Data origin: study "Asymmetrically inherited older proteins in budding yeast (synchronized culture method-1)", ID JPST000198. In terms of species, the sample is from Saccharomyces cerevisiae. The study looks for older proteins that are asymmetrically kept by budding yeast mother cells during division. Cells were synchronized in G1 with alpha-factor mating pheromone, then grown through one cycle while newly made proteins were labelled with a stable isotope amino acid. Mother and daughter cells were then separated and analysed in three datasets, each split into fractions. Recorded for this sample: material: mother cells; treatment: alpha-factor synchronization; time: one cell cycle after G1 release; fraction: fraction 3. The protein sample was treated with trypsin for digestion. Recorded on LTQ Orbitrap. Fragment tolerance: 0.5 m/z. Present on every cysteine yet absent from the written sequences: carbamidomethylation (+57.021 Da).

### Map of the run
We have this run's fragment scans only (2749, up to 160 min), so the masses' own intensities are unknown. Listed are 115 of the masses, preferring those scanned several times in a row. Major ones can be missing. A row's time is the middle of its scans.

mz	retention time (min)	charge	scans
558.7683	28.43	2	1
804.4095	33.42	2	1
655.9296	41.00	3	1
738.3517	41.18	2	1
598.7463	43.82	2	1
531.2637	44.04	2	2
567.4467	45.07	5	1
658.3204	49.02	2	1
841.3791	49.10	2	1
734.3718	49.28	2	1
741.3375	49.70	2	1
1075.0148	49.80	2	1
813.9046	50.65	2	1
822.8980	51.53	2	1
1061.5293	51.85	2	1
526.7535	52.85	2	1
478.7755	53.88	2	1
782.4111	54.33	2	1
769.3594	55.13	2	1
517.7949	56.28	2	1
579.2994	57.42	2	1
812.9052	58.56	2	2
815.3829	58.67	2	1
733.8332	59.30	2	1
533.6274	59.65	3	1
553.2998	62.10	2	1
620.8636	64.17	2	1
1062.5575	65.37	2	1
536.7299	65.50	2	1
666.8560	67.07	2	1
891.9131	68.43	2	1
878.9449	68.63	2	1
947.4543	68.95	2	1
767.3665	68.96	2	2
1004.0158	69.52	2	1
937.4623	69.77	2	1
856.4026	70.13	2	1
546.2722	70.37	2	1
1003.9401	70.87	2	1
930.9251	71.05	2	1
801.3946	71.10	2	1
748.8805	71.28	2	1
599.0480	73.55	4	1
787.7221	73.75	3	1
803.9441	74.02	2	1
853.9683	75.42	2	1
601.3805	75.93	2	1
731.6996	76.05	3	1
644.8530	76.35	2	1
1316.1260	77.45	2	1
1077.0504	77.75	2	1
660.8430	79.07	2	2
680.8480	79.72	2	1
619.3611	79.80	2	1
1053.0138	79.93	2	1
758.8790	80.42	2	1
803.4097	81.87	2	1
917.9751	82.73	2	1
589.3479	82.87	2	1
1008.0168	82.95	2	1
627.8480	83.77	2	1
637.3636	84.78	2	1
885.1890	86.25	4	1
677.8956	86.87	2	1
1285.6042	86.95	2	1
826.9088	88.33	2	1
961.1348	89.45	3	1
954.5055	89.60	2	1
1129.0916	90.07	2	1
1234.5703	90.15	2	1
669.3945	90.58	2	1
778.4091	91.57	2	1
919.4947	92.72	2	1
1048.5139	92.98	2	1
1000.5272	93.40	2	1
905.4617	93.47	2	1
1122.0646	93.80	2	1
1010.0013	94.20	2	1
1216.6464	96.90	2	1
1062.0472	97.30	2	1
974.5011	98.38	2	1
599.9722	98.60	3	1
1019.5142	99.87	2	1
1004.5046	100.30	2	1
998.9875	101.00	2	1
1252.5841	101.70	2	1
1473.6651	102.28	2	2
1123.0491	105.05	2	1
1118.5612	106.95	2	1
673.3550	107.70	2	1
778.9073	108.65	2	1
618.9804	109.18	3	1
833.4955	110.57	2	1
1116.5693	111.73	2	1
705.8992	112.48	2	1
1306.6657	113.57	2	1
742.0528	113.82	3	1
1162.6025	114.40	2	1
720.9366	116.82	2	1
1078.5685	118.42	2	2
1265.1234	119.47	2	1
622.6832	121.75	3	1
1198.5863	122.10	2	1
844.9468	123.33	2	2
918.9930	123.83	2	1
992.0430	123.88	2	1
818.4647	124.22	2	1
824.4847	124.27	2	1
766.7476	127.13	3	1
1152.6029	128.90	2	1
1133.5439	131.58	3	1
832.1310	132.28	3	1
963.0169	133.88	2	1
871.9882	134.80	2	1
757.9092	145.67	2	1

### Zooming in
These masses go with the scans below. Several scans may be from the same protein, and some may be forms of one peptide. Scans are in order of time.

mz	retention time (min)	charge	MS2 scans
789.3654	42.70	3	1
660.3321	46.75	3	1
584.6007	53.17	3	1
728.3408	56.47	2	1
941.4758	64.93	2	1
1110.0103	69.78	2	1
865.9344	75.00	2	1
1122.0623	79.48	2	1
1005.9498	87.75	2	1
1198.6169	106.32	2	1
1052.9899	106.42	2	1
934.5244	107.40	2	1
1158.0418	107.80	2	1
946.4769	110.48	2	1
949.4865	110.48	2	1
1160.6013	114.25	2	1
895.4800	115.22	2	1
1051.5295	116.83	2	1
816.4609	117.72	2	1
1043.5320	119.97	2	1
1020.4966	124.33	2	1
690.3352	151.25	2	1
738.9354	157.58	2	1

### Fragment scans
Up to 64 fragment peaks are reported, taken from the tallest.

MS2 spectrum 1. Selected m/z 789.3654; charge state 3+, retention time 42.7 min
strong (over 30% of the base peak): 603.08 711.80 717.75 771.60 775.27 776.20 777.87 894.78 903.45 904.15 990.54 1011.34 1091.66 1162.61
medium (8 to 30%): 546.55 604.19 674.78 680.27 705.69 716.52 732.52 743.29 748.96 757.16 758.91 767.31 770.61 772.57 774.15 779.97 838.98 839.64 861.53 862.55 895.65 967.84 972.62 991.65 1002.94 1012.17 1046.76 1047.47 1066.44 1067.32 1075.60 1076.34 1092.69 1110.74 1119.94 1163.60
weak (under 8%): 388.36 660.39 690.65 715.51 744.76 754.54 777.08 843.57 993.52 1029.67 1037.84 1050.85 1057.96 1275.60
Sequences that fit:
#1 SEESKENNEDLTEEQSEIKK | confident
From: GrpE protein homolog, mitochondrial (MGE1, P38523)
Explained peaks: {"y3": 388.36, "y9^2": 546.55, "y10^2": 603.08, "y11^2": 660.39, "y17^3": 674.78, "y6-17": 715.51, "y18^3": 717.75, "y6": 732.52, "y14^2": 838.98, "y7-18": 843.57, "y7": 861.53, "y7 13C": 862.55, "y15^2": 903.45, "y16^2": 967.84, "y8-18": 972.62, "y8": 990.54, "y8 13C": 991.65, "y17^2": 1011.34, "b9-18": 1029.67, "b18^2": 1046.76, "b9": 1047.47, "y18^2": 1075.60, "y9": 1091.66, "y9 13C": 1092.69, "b19^2": 1110.74, "b10": 1162.61, "b10 13C": 1163.60, "b11": 1275.60}

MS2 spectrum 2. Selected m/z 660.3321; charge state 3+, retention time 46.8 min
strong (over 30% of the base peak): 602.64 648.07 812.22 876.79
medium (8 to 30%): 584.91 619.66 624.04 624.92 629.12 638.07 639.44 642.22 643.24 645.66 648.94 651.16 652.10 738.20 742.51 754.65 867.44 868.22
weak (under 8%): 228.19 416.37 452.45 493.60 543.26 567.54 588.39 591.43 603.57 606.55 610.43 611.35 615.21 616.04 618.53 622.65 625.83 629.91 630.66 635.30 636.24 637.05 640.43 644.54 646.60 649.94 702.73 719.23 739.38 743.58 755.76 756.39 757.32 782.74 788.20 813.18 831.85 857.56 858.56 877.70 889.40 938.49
Sequences that fit:
#1 NLEDAKPPEKDPNDLQR | confident
From: Protein BNI1 (BNI1, P41832)
Explained peaks: {"b2": 228.19, "y3": 416.37, "b5": 543.26, "y15^3": 584.91, "b16^3": 602.64, "y10^2": 606.55, "b11^2": 619.66, "y6": 742.51, "y6 13C": 743.58, "y13^2": 754.65, "y14^2": 812.22, "y7": 857.56, "y7 13C": 858.56, "y15-18^2": 867.44, "y15^2": 876.79}

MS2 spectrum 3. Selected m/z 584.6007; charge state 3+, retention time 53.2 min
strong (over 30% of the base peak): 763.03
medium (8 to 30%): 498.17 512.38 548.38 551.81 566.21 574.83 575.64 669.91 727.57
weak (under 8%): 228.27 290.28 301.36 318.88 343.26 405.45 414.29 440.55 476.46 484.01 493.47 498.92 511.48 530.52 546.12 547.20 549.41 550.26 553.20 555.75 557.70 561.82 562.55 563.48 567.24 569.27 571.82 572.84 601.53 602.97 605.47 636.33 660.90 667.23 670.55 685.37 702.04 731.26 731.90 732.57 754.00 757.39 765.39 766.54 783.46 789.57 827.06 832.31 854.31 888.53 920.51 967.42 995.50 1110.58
Sequences that fit:
#1 VKADEVDYFHEEDR | confident
From: Protein BCP1 (BCP1, Q06338)
Explained peaks: {"b2": 228.27, "y2": 290.28, "b4": 414.29, "y7^2": 498.17, "y4": 548.38, "y4 13C": 549.41, "y13^3": 551.81, "y8^2": 555.75, "y9^2": 605.47, "y10^2": 669.91, "y5": 685.37, "y11^2": 727.57, "b12^2": 731.90, "b7": 757.39, "y12^2": 763.03, "b13^2": 789.57, "y13^2": 827.06, "y6": 832.31, "b8": 920.51, "y7": 995.50, "y8": 1110.58}

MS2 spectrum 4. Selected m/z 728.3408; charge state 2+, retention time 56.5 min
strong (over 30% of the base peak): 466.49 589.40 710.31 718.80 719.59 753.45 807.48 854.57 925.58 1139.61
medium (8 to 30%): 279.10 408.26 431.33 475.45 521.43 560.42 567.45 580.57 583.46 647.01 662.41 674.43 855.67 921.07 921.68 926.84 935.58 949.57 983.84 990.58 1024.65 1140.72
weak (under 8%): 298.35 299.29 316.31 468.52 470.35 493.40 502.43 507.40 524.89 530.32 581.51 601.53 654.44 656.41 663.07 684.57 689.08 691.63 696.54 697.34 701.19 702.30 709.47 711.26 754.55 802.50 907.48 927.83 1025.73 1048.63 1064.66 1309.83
Sequences that fit:
#1 YDEIKPEDFGSR | confident
From: Protein GTS1 (GTS1, P40956)
Explained peaks: {"b2": 279.10, "b3": 408.26, "y4": 466.49, "y8^2": 468.52, "a4": 493.40, "b4": 521.43, "y9^2": 524.89, "y10-18^2": 580.57, "y10^2": 589.40, "y11^2": 647.01, "y6": 710.31, "y6 13C": 711.26, "y7": 807.48, "y8": 935.58, "b8": 990.58, "y9": 1048.63}

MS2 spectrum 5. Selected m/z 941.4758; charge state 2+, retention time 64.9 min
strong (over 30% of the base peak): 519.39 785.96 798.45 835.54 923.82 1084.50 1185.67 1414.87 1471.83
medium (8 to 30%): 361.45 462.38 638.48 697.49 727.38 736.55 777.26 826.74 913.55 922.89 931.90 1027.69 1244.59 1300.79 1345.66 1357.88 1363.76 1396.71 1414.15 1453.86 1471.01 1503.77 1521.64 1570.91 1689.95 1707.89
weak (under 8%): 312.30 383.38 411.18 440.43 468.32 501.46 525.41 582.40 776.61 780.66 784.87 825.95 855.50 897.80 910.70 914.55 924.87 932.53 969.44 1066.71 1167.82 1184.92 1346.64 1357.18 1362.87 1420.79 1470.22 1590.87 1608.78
Sequences that fit:
#1 VIVVGGGDTGNDCLGTSVR[+6.0201] | confident
From: Glutamate synthase [NADH] (GLT1, Q12680)
Explained peaks: {"b3": 312.30, "a4": 383.38, "a5": 440.43, "b7": 582.40, "y6": 638.48, "b8": 697.49, "y15^2": 736.55, "y16-18^2": 777.26, "y16^2": 785.96, "y7 or b9": 798.45, "y17-18^2": 826.74, "y17^2": 835.54, "b10": 855.50, "y8": 913.55, "y8 13C": 914.55, "precursor-18^2": 932.53, "b11": 969.44, "y9": 1027.69, "y10": 1084.50, "y11-18": 1167.82, "y11": 1185.67, "b13": 1244.59, "y12": 1300.79, "y13 or b14": 1357.88, "b15-18 or y14-18": 1396.71, "y14 or b15": 1414.87, "y15-18": 1453.86, "y15": 1471.83, "y16": 1570.91}

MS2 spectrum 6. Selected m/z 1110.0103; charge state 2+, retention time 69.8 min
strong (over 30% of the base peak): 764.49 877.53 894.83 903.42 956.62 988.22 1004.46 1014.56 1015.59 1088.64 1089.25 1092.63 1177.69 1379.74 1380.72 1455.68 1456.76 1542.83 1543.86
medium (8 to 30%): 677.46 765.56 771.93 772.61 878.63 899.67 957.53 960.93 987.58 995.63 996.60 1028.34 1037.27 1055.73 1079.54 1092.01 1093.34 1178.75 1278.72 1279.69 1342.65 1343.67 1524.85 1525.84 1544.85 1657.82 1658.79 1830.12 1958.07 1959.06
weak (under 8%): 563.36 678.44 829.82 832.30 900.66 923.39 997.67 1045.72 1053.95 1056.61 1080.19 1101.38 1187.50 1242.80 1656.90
Sequences that fit:
#1 IVSDFDYTTYHISNTAEDK | confident
From: Actin-related protein 2/3 complex subunit 2 (ARC35, P53731)
Explained peaks: {"y5": 563.36, "y6 or b6": 677.46, "y7": 764.49, "y7 13C": 765.56, "y13^2 or b13^2": 771.93, "y14^2": 829.82, "y8": 877.53, "y8 13C": 878.63, "b8-18": 923.39, "y9": 1014.56, "y9 13C": 1015.59, "b18^2": 1037.27, "y10": 1177.69, "y10 13C": 1178.75, "b10-18": 1187.50, "y11": 1278.72, "y11 13C": 1279.69, "b11": 1342.65, "y12": 1379.74, "y12 13C": 1380.72, "b12": 1455.68, "b13-18 or y13-18": 1524.85, "y13-17": 1525.84, "y13": 1542.83, "y13 13C": 1543.86, "b14": 1656.90, "y14": 1657.82, "y14 13C": 1658.79, "b17": 1958.07}

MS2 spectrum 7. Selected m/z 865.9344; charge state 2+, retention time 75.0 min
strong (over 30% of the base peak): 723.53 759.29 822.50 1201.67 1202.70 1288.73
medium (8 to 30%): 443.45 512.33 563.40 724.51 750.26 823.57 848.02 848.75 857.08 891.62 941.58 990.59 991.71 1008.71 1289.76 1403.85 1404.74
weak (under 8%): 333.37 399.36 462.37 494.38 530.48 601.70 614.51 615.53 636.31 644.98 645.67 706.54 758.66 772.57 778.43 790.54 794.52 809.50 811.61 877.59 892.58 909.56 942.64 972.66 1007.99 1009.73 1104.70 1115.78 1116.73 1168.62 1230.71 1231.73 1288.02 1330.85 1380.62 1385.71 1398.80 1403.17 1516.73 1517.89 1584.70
Sequences that fit:
#1 ITIDSPYLVCTEGEK[+6.0201] | confident
From: Ribosome assembly factor MRT4 (MRT4, P33201)
Explained peaks: {"b4": 443.45, "y8-18^2": 462.37, "b5-18": 512.33, "b5": 530.48, "y11^2": 644.98, "y13^2": 759.29, "b7-18": 772.57, "b7": 790.54, "y14^2": 809.50, "precursor-18^2": 857.08, "y8": 941.58, "y8 13C": 942.64, "y9": 1104.70, "y10": 1201.67, "y10 13C": 1202.70, "y11": 1288.73, "y11 13C": 1289.76, "y12-18": 1385.71, "y12": 1403.85, "y12 13C": 1404.74, "y13": 1516.73, "y13 13C": 1517.89}

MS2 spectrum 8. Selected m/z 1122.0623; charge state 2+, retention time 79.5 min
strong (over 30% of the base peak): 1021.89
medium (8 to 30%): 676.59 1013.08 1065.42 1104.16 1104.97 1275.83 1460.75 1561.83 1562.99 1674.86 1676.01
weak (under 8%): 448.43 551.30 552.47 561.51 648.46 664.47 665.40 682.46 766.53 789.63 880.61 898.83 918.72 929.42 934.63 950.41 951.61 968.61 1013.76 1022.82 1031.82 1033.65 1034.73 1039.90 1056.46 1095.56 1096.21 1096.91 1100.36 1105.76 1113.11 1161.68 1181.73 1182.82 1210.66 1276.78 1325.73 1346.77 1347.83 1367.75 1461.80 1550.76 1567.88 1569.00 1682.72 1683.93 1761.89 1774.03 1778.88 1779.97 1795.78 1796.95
Sequences that fit:
#1 NSPGNVITNANQDEIDISTLK | confident
From: Ino eighty subunit 3 (IES3, Q12345)
Explained peaks: {"y4": 448.43, "b6-18": 551.30, "b6-17": 552.47, "y5": 561.51, "b7-18": 664.47, "b7-17": 665.40, "y6": 676.59, "b7": 682.46, "y7": 789.63, "y8": 918.72, "b10-17": 951.61, "b10": 968.61, "y19^2": 1021.89, "y9": 1033.65, "y9 13C": 1034.73, "y20^2 or b11-17": 1065.42, "precursor-18^2": 1113.11, "b12": 1210.66, "y11": 1275.83, "y11 13C": 1276.78, "b13": 1325.73, "y12": 1346.77, "y12 13C": 1347.83, "y13": 1460.75, "y13 13C": 1461.80, "b15-17": 1550.76, "y14": 1561.83, "y14 13C": 1562.99, "b15": 1567.88, "b15 13C": 1569.00, "y15": 1674.86, "y15 13C": 1676.01, "b16": 1682.72, "b17-17": 1778.88, "b17-17 13C": 1779.97, "b17": 1795.78, "b17 13C": 1796.95}

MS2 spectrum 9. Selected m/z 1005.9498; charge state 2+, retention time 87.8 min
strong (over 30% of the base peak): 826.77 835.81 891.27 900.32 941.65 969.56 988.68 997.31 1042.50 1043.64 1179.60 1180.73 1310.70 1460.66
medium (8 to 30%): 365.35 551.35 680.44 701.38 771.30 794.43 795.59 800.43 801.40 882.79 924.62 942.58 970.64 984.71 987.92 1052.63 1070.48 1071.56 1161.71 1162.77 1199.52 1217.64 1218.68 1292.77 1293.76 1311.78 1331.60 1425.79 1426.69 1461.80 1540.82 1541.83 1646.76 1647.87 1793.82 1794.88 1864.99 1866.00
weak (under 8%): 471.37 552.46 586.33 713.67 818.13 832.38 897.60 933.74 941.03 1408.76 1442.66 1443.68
Sequences that fit:
#1 LVEEDDMHTFNEWFAK | confident
From: eIF-2-alpha kinase activator GCN1 (GCN1, P33892)
Explained peaks: {"y3": 365.35, "b4": 471.37, "y4": 551.35, "y4 13C": 552.46, "b5": 586.33, "y5": 680.44, "b6": 701.38, "y11^2": 713.67, "y6": 794.43, "y6 13C": 795.59, "b7": 832.38, "y13^2": 835.81, "b14^2": 897.60, "y14^2": 900.32, "y7": 941.65, "y7 13C": 942.58, "b8": 969.56, "b8 13C": 970.64, "precursor-18^2": 997.31, "y8": 1042.50, "y8 13C": 1043.64, "b9": 1070.48, "b9 13C": 1071.56, "y9": 1179.60, "y9 13C": 1180.73, "b10-18": 1199.52, "b10": 1217.64, "b10 13C": 1218.68, "y10": 1310.70, "y10 13C": 1311.78, "b11": 1331.60, "y11-17": 1408.76, "y11": 1425.79, "y11 13C": 1426.69, "b12-18": 1442.66, "b12": 1460.66, "b12 13C": 1461.80, "y12": 1540.82, "y12 13C": 1541.83, "b13": 1646.76, "b13 13C": 1647.87, "b14": 1793.82}

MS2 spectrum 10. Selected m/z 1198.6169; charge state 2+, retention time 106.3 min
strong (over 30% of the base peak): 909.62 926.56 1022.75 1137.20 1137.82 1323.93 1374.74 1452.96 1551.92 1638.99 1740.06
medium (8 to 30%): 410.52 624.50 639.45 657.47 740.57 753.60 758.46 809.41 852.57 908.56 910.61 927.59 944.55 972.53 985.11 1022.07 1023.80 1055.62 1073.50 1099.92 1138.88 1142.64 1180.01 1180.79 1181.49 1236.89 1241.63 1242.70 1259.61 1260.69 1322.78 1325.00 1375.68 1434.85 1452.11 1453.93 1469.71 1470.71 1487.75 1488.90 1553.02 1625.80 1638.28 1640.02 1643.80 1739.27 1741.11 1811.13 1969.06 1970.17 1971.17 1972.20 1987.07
Sequences that fit:
#1 TPVGACATSVESVDIGVETILSGK[+6.0201] | confident
From: Fatty acid synthase subunit alpha (FAS2, P19097)
Explained peaks: {"y6": 624.50, "b7-18": 639.45, "b7": 657.47, "b8-18": 740.57, "y7": 753.60, "b8": 758.46, "y8": 852.57, "y9": 909.62, "y9 13C": 910.61, "b10-18": 926.56, "b10-18 13C": 927.59, "b10": 944.55, "y10": 1022.75, "y10 13C": 1023.80, "b11-18": 1055.62, "b11": 1073.50, "y22^2": 1099.92, "y11": 1137.82, "y11 13C": 1138.88, "b12-18": 1142.64, "y12": 1236.89, "b13-18": 1241.63, "b13-18 13C": 1242.70, "b13": 1259.61, "b13 13C": 1260.69, "y13": 1323.93, "y13 13C": 1325.00, "b14": 1374.74, "b14 13C": 1375.68, "y14-18": 1434.85, "y14": 1452.96, "y14 13C": 1453.93, "b15-18": 1469.71, "b15-18 13C": 1470.71, "b15": 1487.75, "b15 13C": 1488.90, "y15": 1551.92, "y15 13C": 1553.02, "b17-18": 1625.80, "y16": 1638.99, "y16 13C": 1640.02, "b17": 1643.80, "y17": 1740.06, "y17 13C": 1741.11, "y18": 1811.13, "b20-18": 1969.06, "b20-18 13C": 1970.17, "y19": 1971.17, "y19 13C": 1972.20, "b20": 1987.07}

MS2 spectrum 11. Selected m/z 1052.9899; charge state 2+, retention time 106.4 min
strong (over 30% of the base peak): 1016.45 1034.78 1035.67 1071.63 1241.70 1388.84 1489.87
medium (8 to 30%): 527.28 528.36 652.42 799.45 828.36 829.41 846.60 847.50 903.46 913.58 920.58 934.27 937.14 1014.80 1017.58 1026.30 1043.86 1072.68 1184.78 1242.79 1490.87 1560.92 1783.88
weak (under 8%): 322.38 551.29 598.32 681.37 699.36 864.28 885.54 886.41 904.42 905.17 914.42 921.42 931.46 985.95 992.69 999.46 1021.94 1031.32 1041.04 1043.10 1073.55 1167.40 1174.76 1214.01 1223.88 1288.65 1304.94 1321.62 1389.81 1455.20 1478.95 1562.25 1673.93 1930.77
Sequences that fit:
#1 ENGMLATFGIGTNFTNDFR | confident
From: Nicotinate phosphoribosyltransferase (NPT1, P39683)
Explained peaks: {"y2": 322.38, "b5-18": 527.28, "y4": 551.29, "b6-18": 598.32, "y5": 652.42, "b7-18": 699.36, "y6": 799.45, "b8-18": 846.60, "y7": 913.58, "y7 13C": 914.42, "y8": 1014.80, "b10": 1034.78, "precursor-18^2": 1043.86, "y9": 1071.63, "y9 13C": 1072.68, "b12-18": 1174.76, "y10": 1184.78, "y11-18": 1223.88, "y11": 1241.70, "y11 13C": 1242.79, "b13-18": 1288.65, "y12": 1388.84, "y12 13C": 1389.81, "y13": 1489.87, "y13 13C": 1490.87, "y14": 1560.92, "y15": 1673.93, "b17": 1783.88}

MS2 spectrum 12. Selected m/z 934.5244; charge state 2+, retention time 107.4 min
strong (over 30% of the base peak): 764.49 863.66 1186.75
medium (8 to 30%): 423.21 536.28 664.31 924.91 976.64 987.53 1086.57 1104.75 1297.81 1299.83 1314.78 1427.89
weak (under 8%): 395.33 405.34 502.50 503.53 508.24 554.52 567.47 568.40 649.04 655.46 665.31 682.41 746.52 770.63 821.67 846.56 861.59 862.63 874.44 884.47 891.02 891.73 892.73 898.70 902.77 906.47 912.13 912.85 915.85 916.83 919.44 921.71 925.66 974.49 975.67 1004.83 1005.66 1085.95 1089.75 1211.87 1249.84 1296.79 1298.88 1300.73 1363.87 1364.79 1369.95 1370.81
Sequences that fit:
#1 EPTILQPLLVPLYDEK | confident
From: Glutamate synthase [NADH] (GLT1, Q12680)
Explained peaks: {"b4-18": 423.21, "y4-18 or b5-18": 536.28, "b6-18": 664.31, "b6-18 13C": 665.31, "b6": 682.41, "y6": 764.49, "y7": 863.66, "b8-18": 874.44, "precursor-18^2": 925.66, "y8": 976.64, "b9-18": 987.53, "b9": 1005.66, "y9": 1089.75, "b10": 1104.75, "y10": 1186.75, "b12-17 or y11-17": 1297.81, "y11": 1314.78, "y12": 1427.89}

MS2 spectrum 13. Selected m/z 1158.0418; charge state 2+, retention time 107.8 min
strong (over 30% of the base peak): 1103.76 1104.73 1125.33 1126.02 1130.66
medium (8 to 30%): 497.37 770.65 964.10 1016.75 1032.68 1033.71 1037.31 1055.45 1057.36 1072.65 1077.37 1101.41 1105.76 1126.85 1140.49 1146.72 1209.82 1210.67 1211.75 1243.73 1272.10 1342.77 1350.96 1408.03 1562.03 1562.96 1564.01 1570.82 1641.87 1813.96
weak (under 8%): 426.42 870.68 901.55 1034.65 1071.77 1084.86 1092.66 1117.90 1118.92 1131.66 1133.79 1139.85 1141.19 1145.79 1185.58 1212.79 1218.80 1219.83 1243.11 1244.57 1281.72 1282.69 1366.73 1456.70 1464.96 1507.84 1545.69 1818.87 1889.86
Sequences that fit:
#1 MAWIGDANNVINDMCIACLK[+6.0201] | confident
From: Ornithine carbamoyltransferase (ARG3, P05150)
Explained peaks: {"y3": 426.42, "y4": 497.37, "y6": 770.65, "y7": 901.55, "y17^2": 964.10, "y8": 1016.75, "b10-17": 1055.45, "y18^2": 1057.36, "b10": 1072.65, "y19^2": 1092.66, "y9": 1130.66, "y9 13C": 1131.66, "b11": 1185.58, "y10": 1243.73, "y10 13C": 1244.57, "b12-18": 1281.72, "b12-17": 1282.69, "y11": 1342.77, "y12": 1456.70, "b14": 1545.69, "y13": 1570.82, "y14": 1641.87, "y16": 1813.96, "b16": 1818.87, "b17": 1889.86}

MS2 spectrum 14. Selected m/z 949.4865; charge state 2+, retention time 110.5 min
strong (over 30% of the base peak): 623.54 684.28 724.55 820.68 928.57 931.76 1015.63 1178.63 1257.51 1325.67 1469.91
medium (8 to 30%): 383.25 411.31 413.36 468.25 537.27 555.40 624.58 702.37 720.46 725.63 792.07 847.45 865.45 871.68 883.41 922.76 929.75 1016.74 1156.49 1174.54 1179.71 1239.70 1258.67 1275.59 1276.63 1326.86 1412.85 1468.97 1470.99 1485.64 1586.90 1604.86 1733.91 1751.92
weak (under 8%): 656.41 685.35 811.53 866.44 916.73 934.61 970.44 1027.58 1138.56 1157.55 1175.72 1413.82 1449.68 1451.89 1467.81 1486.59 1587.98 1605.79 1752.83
Sequences that fit:
#1 EEGIGSFYSGFTPILFK[+6.0201] | confident
From: Mitochondrial phosphate carrier protein (MIR1, P23641)
Explained peaks: {"b4-18": 411.31, "y3": 413.36, "b5-18": 468.25, "b6-18": 555.40, "y5": 623.54, "y5 13C": 624.58, "b7-18": 702.37, "b7": 720.46, "y6": 724.55, "y6 13C": 725.63, "y14^2": 792.07, "y15-18^2": 811.53, "y15^2": 820.68, "b8-18": 865.45, "b8-18 13C": 866.44, "y7": 871.68, "b8": 883.41, "y8": 928.57, "y8 13C": 929.75, "b9": 970.44, "y9": 1015.63, "y9 13C": 1016.74, "b10": 1027.58, "b11-18": 1156.49, "b11-18 13C": 1157.55, "b11": 1174.54, "b11 13C": 1175.72, "y10": 1178.63, "y10 13C": 1179.71, "b12-18": 1257.51, "b12-18 13C": 1258.67, "b12": 1275.59, "b12 13C": 1276.63, "y11": 1325.67, "y11 13C": 1326.86, "y12": 1412.85, "y12 13C": 1413.82, "y13-18": 1451.89, "b14-18": 1467.81, "y13": 1469.91, "y13 13C": 1470.99, "b14": 1485.64, "b14 13C": 1486.59, "y16-17": 1751.92, "y16-17 13C": 1752.83}

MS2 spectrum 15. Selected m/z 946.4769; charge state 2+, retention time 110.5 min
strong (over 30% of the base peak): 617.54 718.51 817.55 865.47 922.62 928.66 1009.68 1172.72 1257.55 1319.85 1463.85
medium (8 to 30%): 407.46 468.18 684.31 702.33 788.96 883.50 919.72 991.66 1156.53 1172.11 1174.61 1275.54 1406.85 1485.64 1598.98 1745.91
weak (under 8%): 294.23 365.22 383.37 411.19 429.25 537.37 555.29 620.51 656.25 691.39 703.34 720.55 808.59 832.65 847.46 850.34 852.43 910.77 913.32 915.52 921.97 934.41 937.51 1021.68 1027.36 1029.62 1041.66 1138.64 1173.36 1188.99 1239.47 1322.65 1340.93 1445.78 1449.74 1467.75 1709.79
Relative to scan 14, the neutral mass is about 6.02 Da lighter. Shared peaks include scan 14's b7, b8, b11, b12 and b14. Moved by the same mass: scan 14's y3 to 407.46, y5 to 617.54, y6 to 718.51, y8 to 922.62, y9 to 1009.68.
Sequences that fit:
#1 EEGIGSFYSGFTPILFK | confident
From: Mitochondrial phosphate carrier protein (MIR1, P23641)
Explained peaks: {"y2": 294.23, "y3": 407.46, "b4-18": 411.19, "b4": 429.25, "b5-18": 468.18, "b6-18": 555.29, "y5": 617.54, "b7-18": 702.33, "y6": 718.51, "b7": 720.55, "y14^2": 788.96, "y15-18^2": 808.59, "y15^2": 817.55, "y7 or b8-18": 865.47, "b8": 883.50, "y8": 922.62, "precursor-18^2": 937.51, "y9-18": 991.66, "y9": 1009.68, "b11-18": 1156.53, "y10": 1172.72, "b11": 1174.61, "b12-18": 1257.55, "b12": 1275.54, "y11": 1319.85, "y12": 1406.85, "y13-18": 1445.78, "y13": 1463.85, "b14-18": 1467.75, "b14": 1485.64, "b15": 1598.98, "b16": 1745.91}

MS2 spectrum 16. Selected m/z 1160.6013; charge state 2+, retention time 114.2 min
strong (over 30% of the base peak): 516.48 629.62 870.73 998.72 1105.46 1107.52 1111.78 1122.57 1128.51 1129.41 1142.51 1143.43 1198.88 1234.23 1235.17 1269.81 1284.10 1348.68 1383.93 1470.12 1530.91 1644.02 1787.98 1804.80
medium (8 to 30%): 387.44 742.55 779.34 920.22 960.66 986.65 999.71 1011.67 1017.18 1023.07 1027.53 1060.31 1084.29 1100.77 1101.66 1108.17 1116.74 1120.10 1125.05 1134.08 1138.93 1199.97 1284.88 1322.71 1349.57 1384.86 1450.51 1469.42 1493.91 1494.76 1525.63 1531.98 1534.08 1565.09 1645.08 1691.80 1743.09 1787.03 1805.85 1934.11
Sequences that fit:
#1 GYDNQVIM[+15.9949]NASLQQLIEVLR | confident
From: Acetyl-CoA carboxylase (ACC1, Q00955)
Explained peaks: {"y3": 387.44, "y4": 516.48, "y5": 629.62, "y6": 742.55, "y7": 870.73, "y8": 998.72, "y8 13C": 999.71, "y9": 1111.78, "b10": 1122.57, "y10": 1198.88, "y10 13C": 1199.97, "y11": 1269.81, "b12": 1322.71, "y12": 1383.93, "y12 13C": 1384.86, "y13": 1530.91, "y13 13C": 1531.98, "y14": 1644.02, "y14 13C": 1645.08, "b15": 1691.80, "y15": 1743.09, "b16-18": 1787.03, "b16-17": 1787.98, "b17": 1934.11}

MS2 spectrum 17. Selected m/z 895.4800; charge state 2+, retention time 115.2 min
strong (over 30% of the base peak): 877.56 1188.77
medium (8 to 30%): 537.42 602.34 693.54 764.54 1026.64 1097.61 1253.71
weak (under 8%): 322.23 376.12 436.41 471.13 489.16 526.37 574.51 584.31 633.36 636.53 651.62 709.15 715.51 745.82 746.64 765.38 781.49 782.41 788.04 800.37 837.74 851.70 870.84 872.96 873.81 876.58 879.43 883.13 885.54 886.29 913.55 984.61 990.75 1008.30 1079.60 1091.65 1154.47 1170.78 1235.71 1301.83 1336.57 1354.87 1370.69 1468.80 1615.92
Sequences that fit:
#1 LDEMLPTILAGVTNFR | confident
From: eIF-2-alpha kinase activator GCN1 (GCN1, P33892)
Explained peaks: {"y3": 436.41, "b4": 489.16, "y4": 537.42, "a5": 574.51, "b5-18": 584.31, "b5": 602.34, "y5": 636.53, "y6": 693.54, "y7": 764.54, "y7 13C": 765.38, "y8": 877.56, "b8": 913.55, "y9": 990.75, "b9": 1026.64, "b10-18": 1079.60, "b10": 1097.61, "b11": 1154.47, "y11-18": 1170.78, "y11": 1188.77, "b12-18": 1235.71, "b12": 1253.71, "y12": 1301.83, "b13": 1354.87, "b14": 1468.80, "b15": 1615.92}

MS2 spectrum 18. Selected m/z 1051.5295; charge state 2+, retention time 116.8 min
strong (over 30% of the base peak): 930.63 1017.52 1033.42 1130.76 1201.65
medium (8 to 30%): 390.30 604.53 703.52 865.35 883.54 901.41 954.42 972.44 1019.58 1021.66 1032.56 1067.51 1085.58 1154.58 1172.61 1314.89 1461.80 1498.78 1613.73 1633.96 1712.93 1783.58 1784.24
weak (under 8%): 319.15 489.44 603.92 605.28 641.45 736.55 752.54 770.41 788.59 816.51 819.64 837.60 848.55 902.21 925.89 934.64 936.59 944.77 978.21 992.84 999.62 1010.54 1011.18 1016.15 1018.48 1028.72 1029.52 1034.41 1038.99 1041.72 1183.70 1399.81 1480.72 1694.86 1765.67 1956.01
Sequences that fit:
#1 M[+15.9949]SSFGDFIALSNIVDVATAK | confident
From: Bifunctional purine biosynthesis protein ADE16 (ADE16, P54113)
Explained peaks: {"y3": 319.15, "y4": 390.30, "y5": 489.44, "y6": 604.53, "b6": 641.45, "y7": 703.52, "b7-18": 770.41, "y8": 816.51, "b8-18": 883.54, "b8": 901.41, "b8 13C": 902.21, "y9": 930.63, "y18^2": 934.64, "b9-18": 954.42, "b9": 972.44, "y19^2": 978.21, "y10-18": 999.62, "y10": 1017.52, "y10 13C": 1018.48, "b10-18": 1067.51, "b10": 1085.58, "y11": 1130.76, "b11-18": 1154.58, "b11": 1172.61, "y12-18": 1183.70, "y12": 1201.65, "y13": 1314.89, "b13": 1399.81, "y14": 1461.80, "b14-18": 1480.72, "b14": 1498.78, "b15": 1613.73, "y16": 1633.96, "b16-18": 1694.86, "b16": 1712.93, "b19": 1956.01}

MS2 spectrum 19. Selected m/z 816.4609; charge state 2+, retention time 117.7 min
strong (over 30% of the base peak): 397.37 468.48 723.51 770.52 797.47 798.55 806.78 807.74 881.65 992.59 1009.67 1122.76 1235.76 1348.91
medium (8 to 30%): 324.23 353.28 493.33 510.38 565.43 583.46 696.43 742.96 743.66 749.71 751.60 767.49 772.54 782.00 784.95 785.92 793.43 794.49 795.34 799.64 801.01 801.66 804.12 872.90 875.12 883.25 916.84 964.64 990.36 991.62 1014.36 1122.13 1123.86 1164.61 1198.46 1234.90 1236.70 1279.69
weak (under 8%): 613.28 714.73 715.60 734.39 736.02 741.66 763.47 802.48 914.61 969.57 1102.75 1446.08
Sequences that fit:
#1 WPIIIQNAIDDLSK[+6.0201] | confident
From: Damage-control phosphatase YMR027W (YMR027W, Q04371)
Explained peaks: {"y3": 353.28, "b3": 397.37, "y4": 468.48, "b4": 510.38, "y5-18": 565.43, "y5": 583.46, "y6": 696.43, "y13-18^2": 714.73, "y13^2": 723.51, "b6": 751.60, "y7": 767.49, "precursor-18^2": 807.74, "y8": 881.65, "y9-18": 991.62, "y9-17": 992.59, "y9": 1009.67, "y10": 1122.76, "y10 13C": 1123.86, "y11": 1235.76, "y11 13C": 1236.70, "b11": 1279.69, "y12": 1348.91, "y13": 1446.08}

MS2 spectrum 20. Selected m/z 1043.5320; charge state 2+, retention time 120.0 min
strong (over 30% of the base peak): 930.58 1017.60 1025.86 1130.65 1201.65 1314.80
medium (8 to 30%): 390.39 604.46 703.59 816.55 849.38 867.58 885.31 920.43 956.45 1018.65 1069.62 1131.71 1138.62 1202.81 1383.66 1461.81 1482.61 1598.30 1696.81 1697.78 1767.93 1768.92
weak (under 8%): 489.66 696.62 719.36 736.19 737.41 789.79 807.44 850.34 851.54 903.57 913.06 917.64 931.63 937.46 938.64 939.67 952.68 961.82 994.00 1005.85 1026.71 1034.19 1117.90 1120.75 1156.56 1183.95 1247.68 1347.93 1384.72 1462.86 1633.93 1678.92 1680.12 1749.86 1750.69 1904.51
Relative to scan 18, this peptide measures about 16.00 Da lighter. Shared peaks include that scan's y8, y9, y10, y11, y12, y13, y14 and y16. Moved by the same mass: scan 18's b8 to 885.31, b9 to 956.45, b10 to 1069.62, b11 to 1156.56, b13 to 1383.66.
Sequences that fit:
#1 MSSFGDFIALSNIVDVATAK | confident
From: Bifunctional purine biosynthesis protein ADE16 (ADE16, P54113)
Explained peaks: {"y4": 390.39, "y6": 604.46, "y7": 703.59, "y8": 816.55, "b8": 885.31, "y9": 930.58, "y9 13C": 931.63, "b9": 956.45, "y10": 1017.60, "y10 13C": 1018.65, "b10": 1069.62, "y11": 1130.65, "y11 13C": 1131.71, "b11-18": 1138.62, "b11": 1156.56, "y12": 1201.65, "y12 13C": 1202.81, "y13": 1314.80, "b13": 1383.66, "b13 13C": 1384.72, "y14": 1461.81, "y14 13C": 1462.86, "b14": 1482.61, "y16": 1633.93, "b16-18": 1678.92, "b16": 1696.81, "b16 13C": 1697.78, "b17-18": 1749.86, "b17": 1767.93, "b17 13C": 1768.92}

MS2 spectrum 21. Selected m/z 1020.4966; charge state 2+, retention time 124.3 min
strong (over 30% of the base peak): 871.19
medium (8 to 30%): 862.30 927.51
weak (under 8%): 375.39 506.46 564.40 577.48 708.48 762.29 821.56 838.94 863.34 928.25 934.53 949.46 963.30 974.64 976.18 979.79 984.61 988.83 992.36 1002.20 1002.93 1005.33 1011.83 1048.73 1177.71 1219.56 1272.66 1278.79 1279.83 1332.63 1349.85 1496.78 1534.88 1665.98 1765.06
Sequences that fit:
#1 GELPFM[+15.9949]ATENIIMAMVEK | confident
From: Adenylosuccinate lyase (ADE13, Q05911)
Explained peaks: {"y3": 375.39, "y4": 506.46, "y5": 577.48, "y6": 708.48, "y7": 821.56, "y15-18^2": 862.30, "y15^2": 871.19, "y16^2": 927.51, "b9-18": 974.64, "y9": 1048.73, "y10": 1177.71, "b11": 1219.56, "y11": 1278.79, "y11 13C": 1279.83, "y12": 1349.85, "y13": 1496.78, "b14": 1534.88, "b15": 1665.98, "b16": 1765.06}

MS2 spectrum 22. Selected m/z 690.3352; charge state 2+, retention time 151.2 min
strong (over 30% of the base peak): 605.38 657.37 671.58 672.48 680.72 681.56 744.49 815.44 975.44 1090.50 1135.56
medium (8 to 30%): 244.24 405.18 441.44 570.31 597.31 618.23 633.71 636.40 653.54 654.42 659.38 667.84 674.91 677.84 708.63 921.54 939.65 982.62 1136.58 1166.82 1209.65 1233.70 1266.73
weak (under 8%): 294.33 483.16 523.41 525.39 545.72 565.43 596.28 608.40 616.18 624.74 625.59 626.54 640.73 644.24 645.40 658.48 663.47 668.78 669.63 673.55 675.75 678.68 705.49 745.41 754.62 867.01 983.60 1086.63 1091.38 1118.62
Sequences that fit: unassigned

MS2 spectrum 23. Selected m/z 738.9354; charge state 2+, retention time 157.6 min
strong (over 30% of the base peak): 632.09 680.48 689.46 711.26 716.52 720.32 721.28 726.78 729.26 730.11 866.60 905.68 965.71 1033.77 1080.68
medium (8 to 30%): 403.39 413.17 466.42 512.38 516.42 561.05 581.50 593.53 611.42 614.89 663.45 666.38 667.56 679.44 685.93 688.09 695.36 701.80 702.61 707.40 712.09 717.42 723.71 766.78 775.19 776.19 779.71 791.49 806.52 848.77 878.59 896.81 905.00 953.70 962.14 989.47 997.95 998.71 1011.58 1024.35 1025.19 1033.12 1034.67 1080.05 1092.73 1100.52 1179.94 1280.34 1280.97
Sequences that fit: no confident match

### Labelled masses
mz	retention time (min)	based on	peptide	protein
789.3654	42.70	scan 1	SEESKENNEDLTEEQSEIKK	MGE1
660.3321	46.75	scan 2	NLEDAKPPEKDPNDLQR	BNI1
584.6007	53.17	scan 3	VKADEVDYFHEEDR	BCP1
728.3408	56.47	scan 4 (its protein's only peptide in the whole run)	YDEIKPEDFGSR	GTS1 (rests on one peptide)
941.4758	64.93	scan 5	VIVVGGGDTGNDCLGTSVR[+6.0201]	GLT1
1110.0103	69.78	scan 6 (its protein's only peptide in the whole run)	IVSDFDYTTYHISNTAEDK	ARC35 (rests on one peptide)
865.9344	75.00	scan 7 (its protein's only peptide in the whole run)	ITIDSPYLVCTEGEK[+6.0201]	MRT4 (rests on one peptide)
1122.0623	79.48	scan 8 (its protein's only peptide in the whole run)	NSPGNVITNANQDEIDISTLK	IES3 (rests on one peptide)
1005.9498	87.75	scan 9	LVEEDDMHTFNEWFAK	GCN1
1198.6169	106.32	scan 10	TPVGACATSVESVDIGVETILSGK[+6.0201]	FAS2
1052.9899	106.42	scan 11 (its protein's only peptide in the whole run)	ENGMLATFGIGTNFTNDFR	NPT1 (rests on one peptide)
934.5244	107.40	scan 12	EPTILQPLLVPLYDEK	GLT1
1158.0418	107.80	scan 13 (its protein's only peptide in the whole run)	MAWIGDANNVINDMCIACLK[+6.0201]	ARG3 (rests on one peptide)
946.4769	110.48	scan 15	EEGIGSFYSGFTPILFK	MIR1
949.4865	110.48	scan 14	EEGIGSFYSGFTPILFK[+6.0201]	MIR1
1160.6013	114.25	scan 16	GYDNQVIM[+15.9949]NASLQQLIEVLR	ACC1
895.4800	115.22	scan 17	LDEMLPTILAGVTNFR	GCN1
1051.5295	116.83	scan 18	M[+15.9949]SSFGDFIALSNIVDVATAK	ADE16
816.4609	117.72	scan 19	WPIIIQNAIDDLSK[+6.0201]	YMR027W
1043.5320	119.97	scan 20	MSSFGDFIALSNIVDVATAK	ADE16
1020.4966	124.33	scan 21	GELPFM[+15.9949]ATENIIMAMVEK	ADE13
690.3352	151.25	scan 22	unassigned	-
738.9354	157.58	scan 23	unassigned	-

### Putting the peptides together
- Scans 5 and 12: 2 peptides of Glutamate synthase [NADH] (GLT1, Q12680). These scans cover residues 182-197 and 1924-1942 of its 2145 residues.
- Scans 9 and 17: 2 peptides of eIF-2-alpha kinase activator GCN1 (GCN1, P33892). These scans cover residues 1682-1697 and 2585-2600 of its 2672 residues.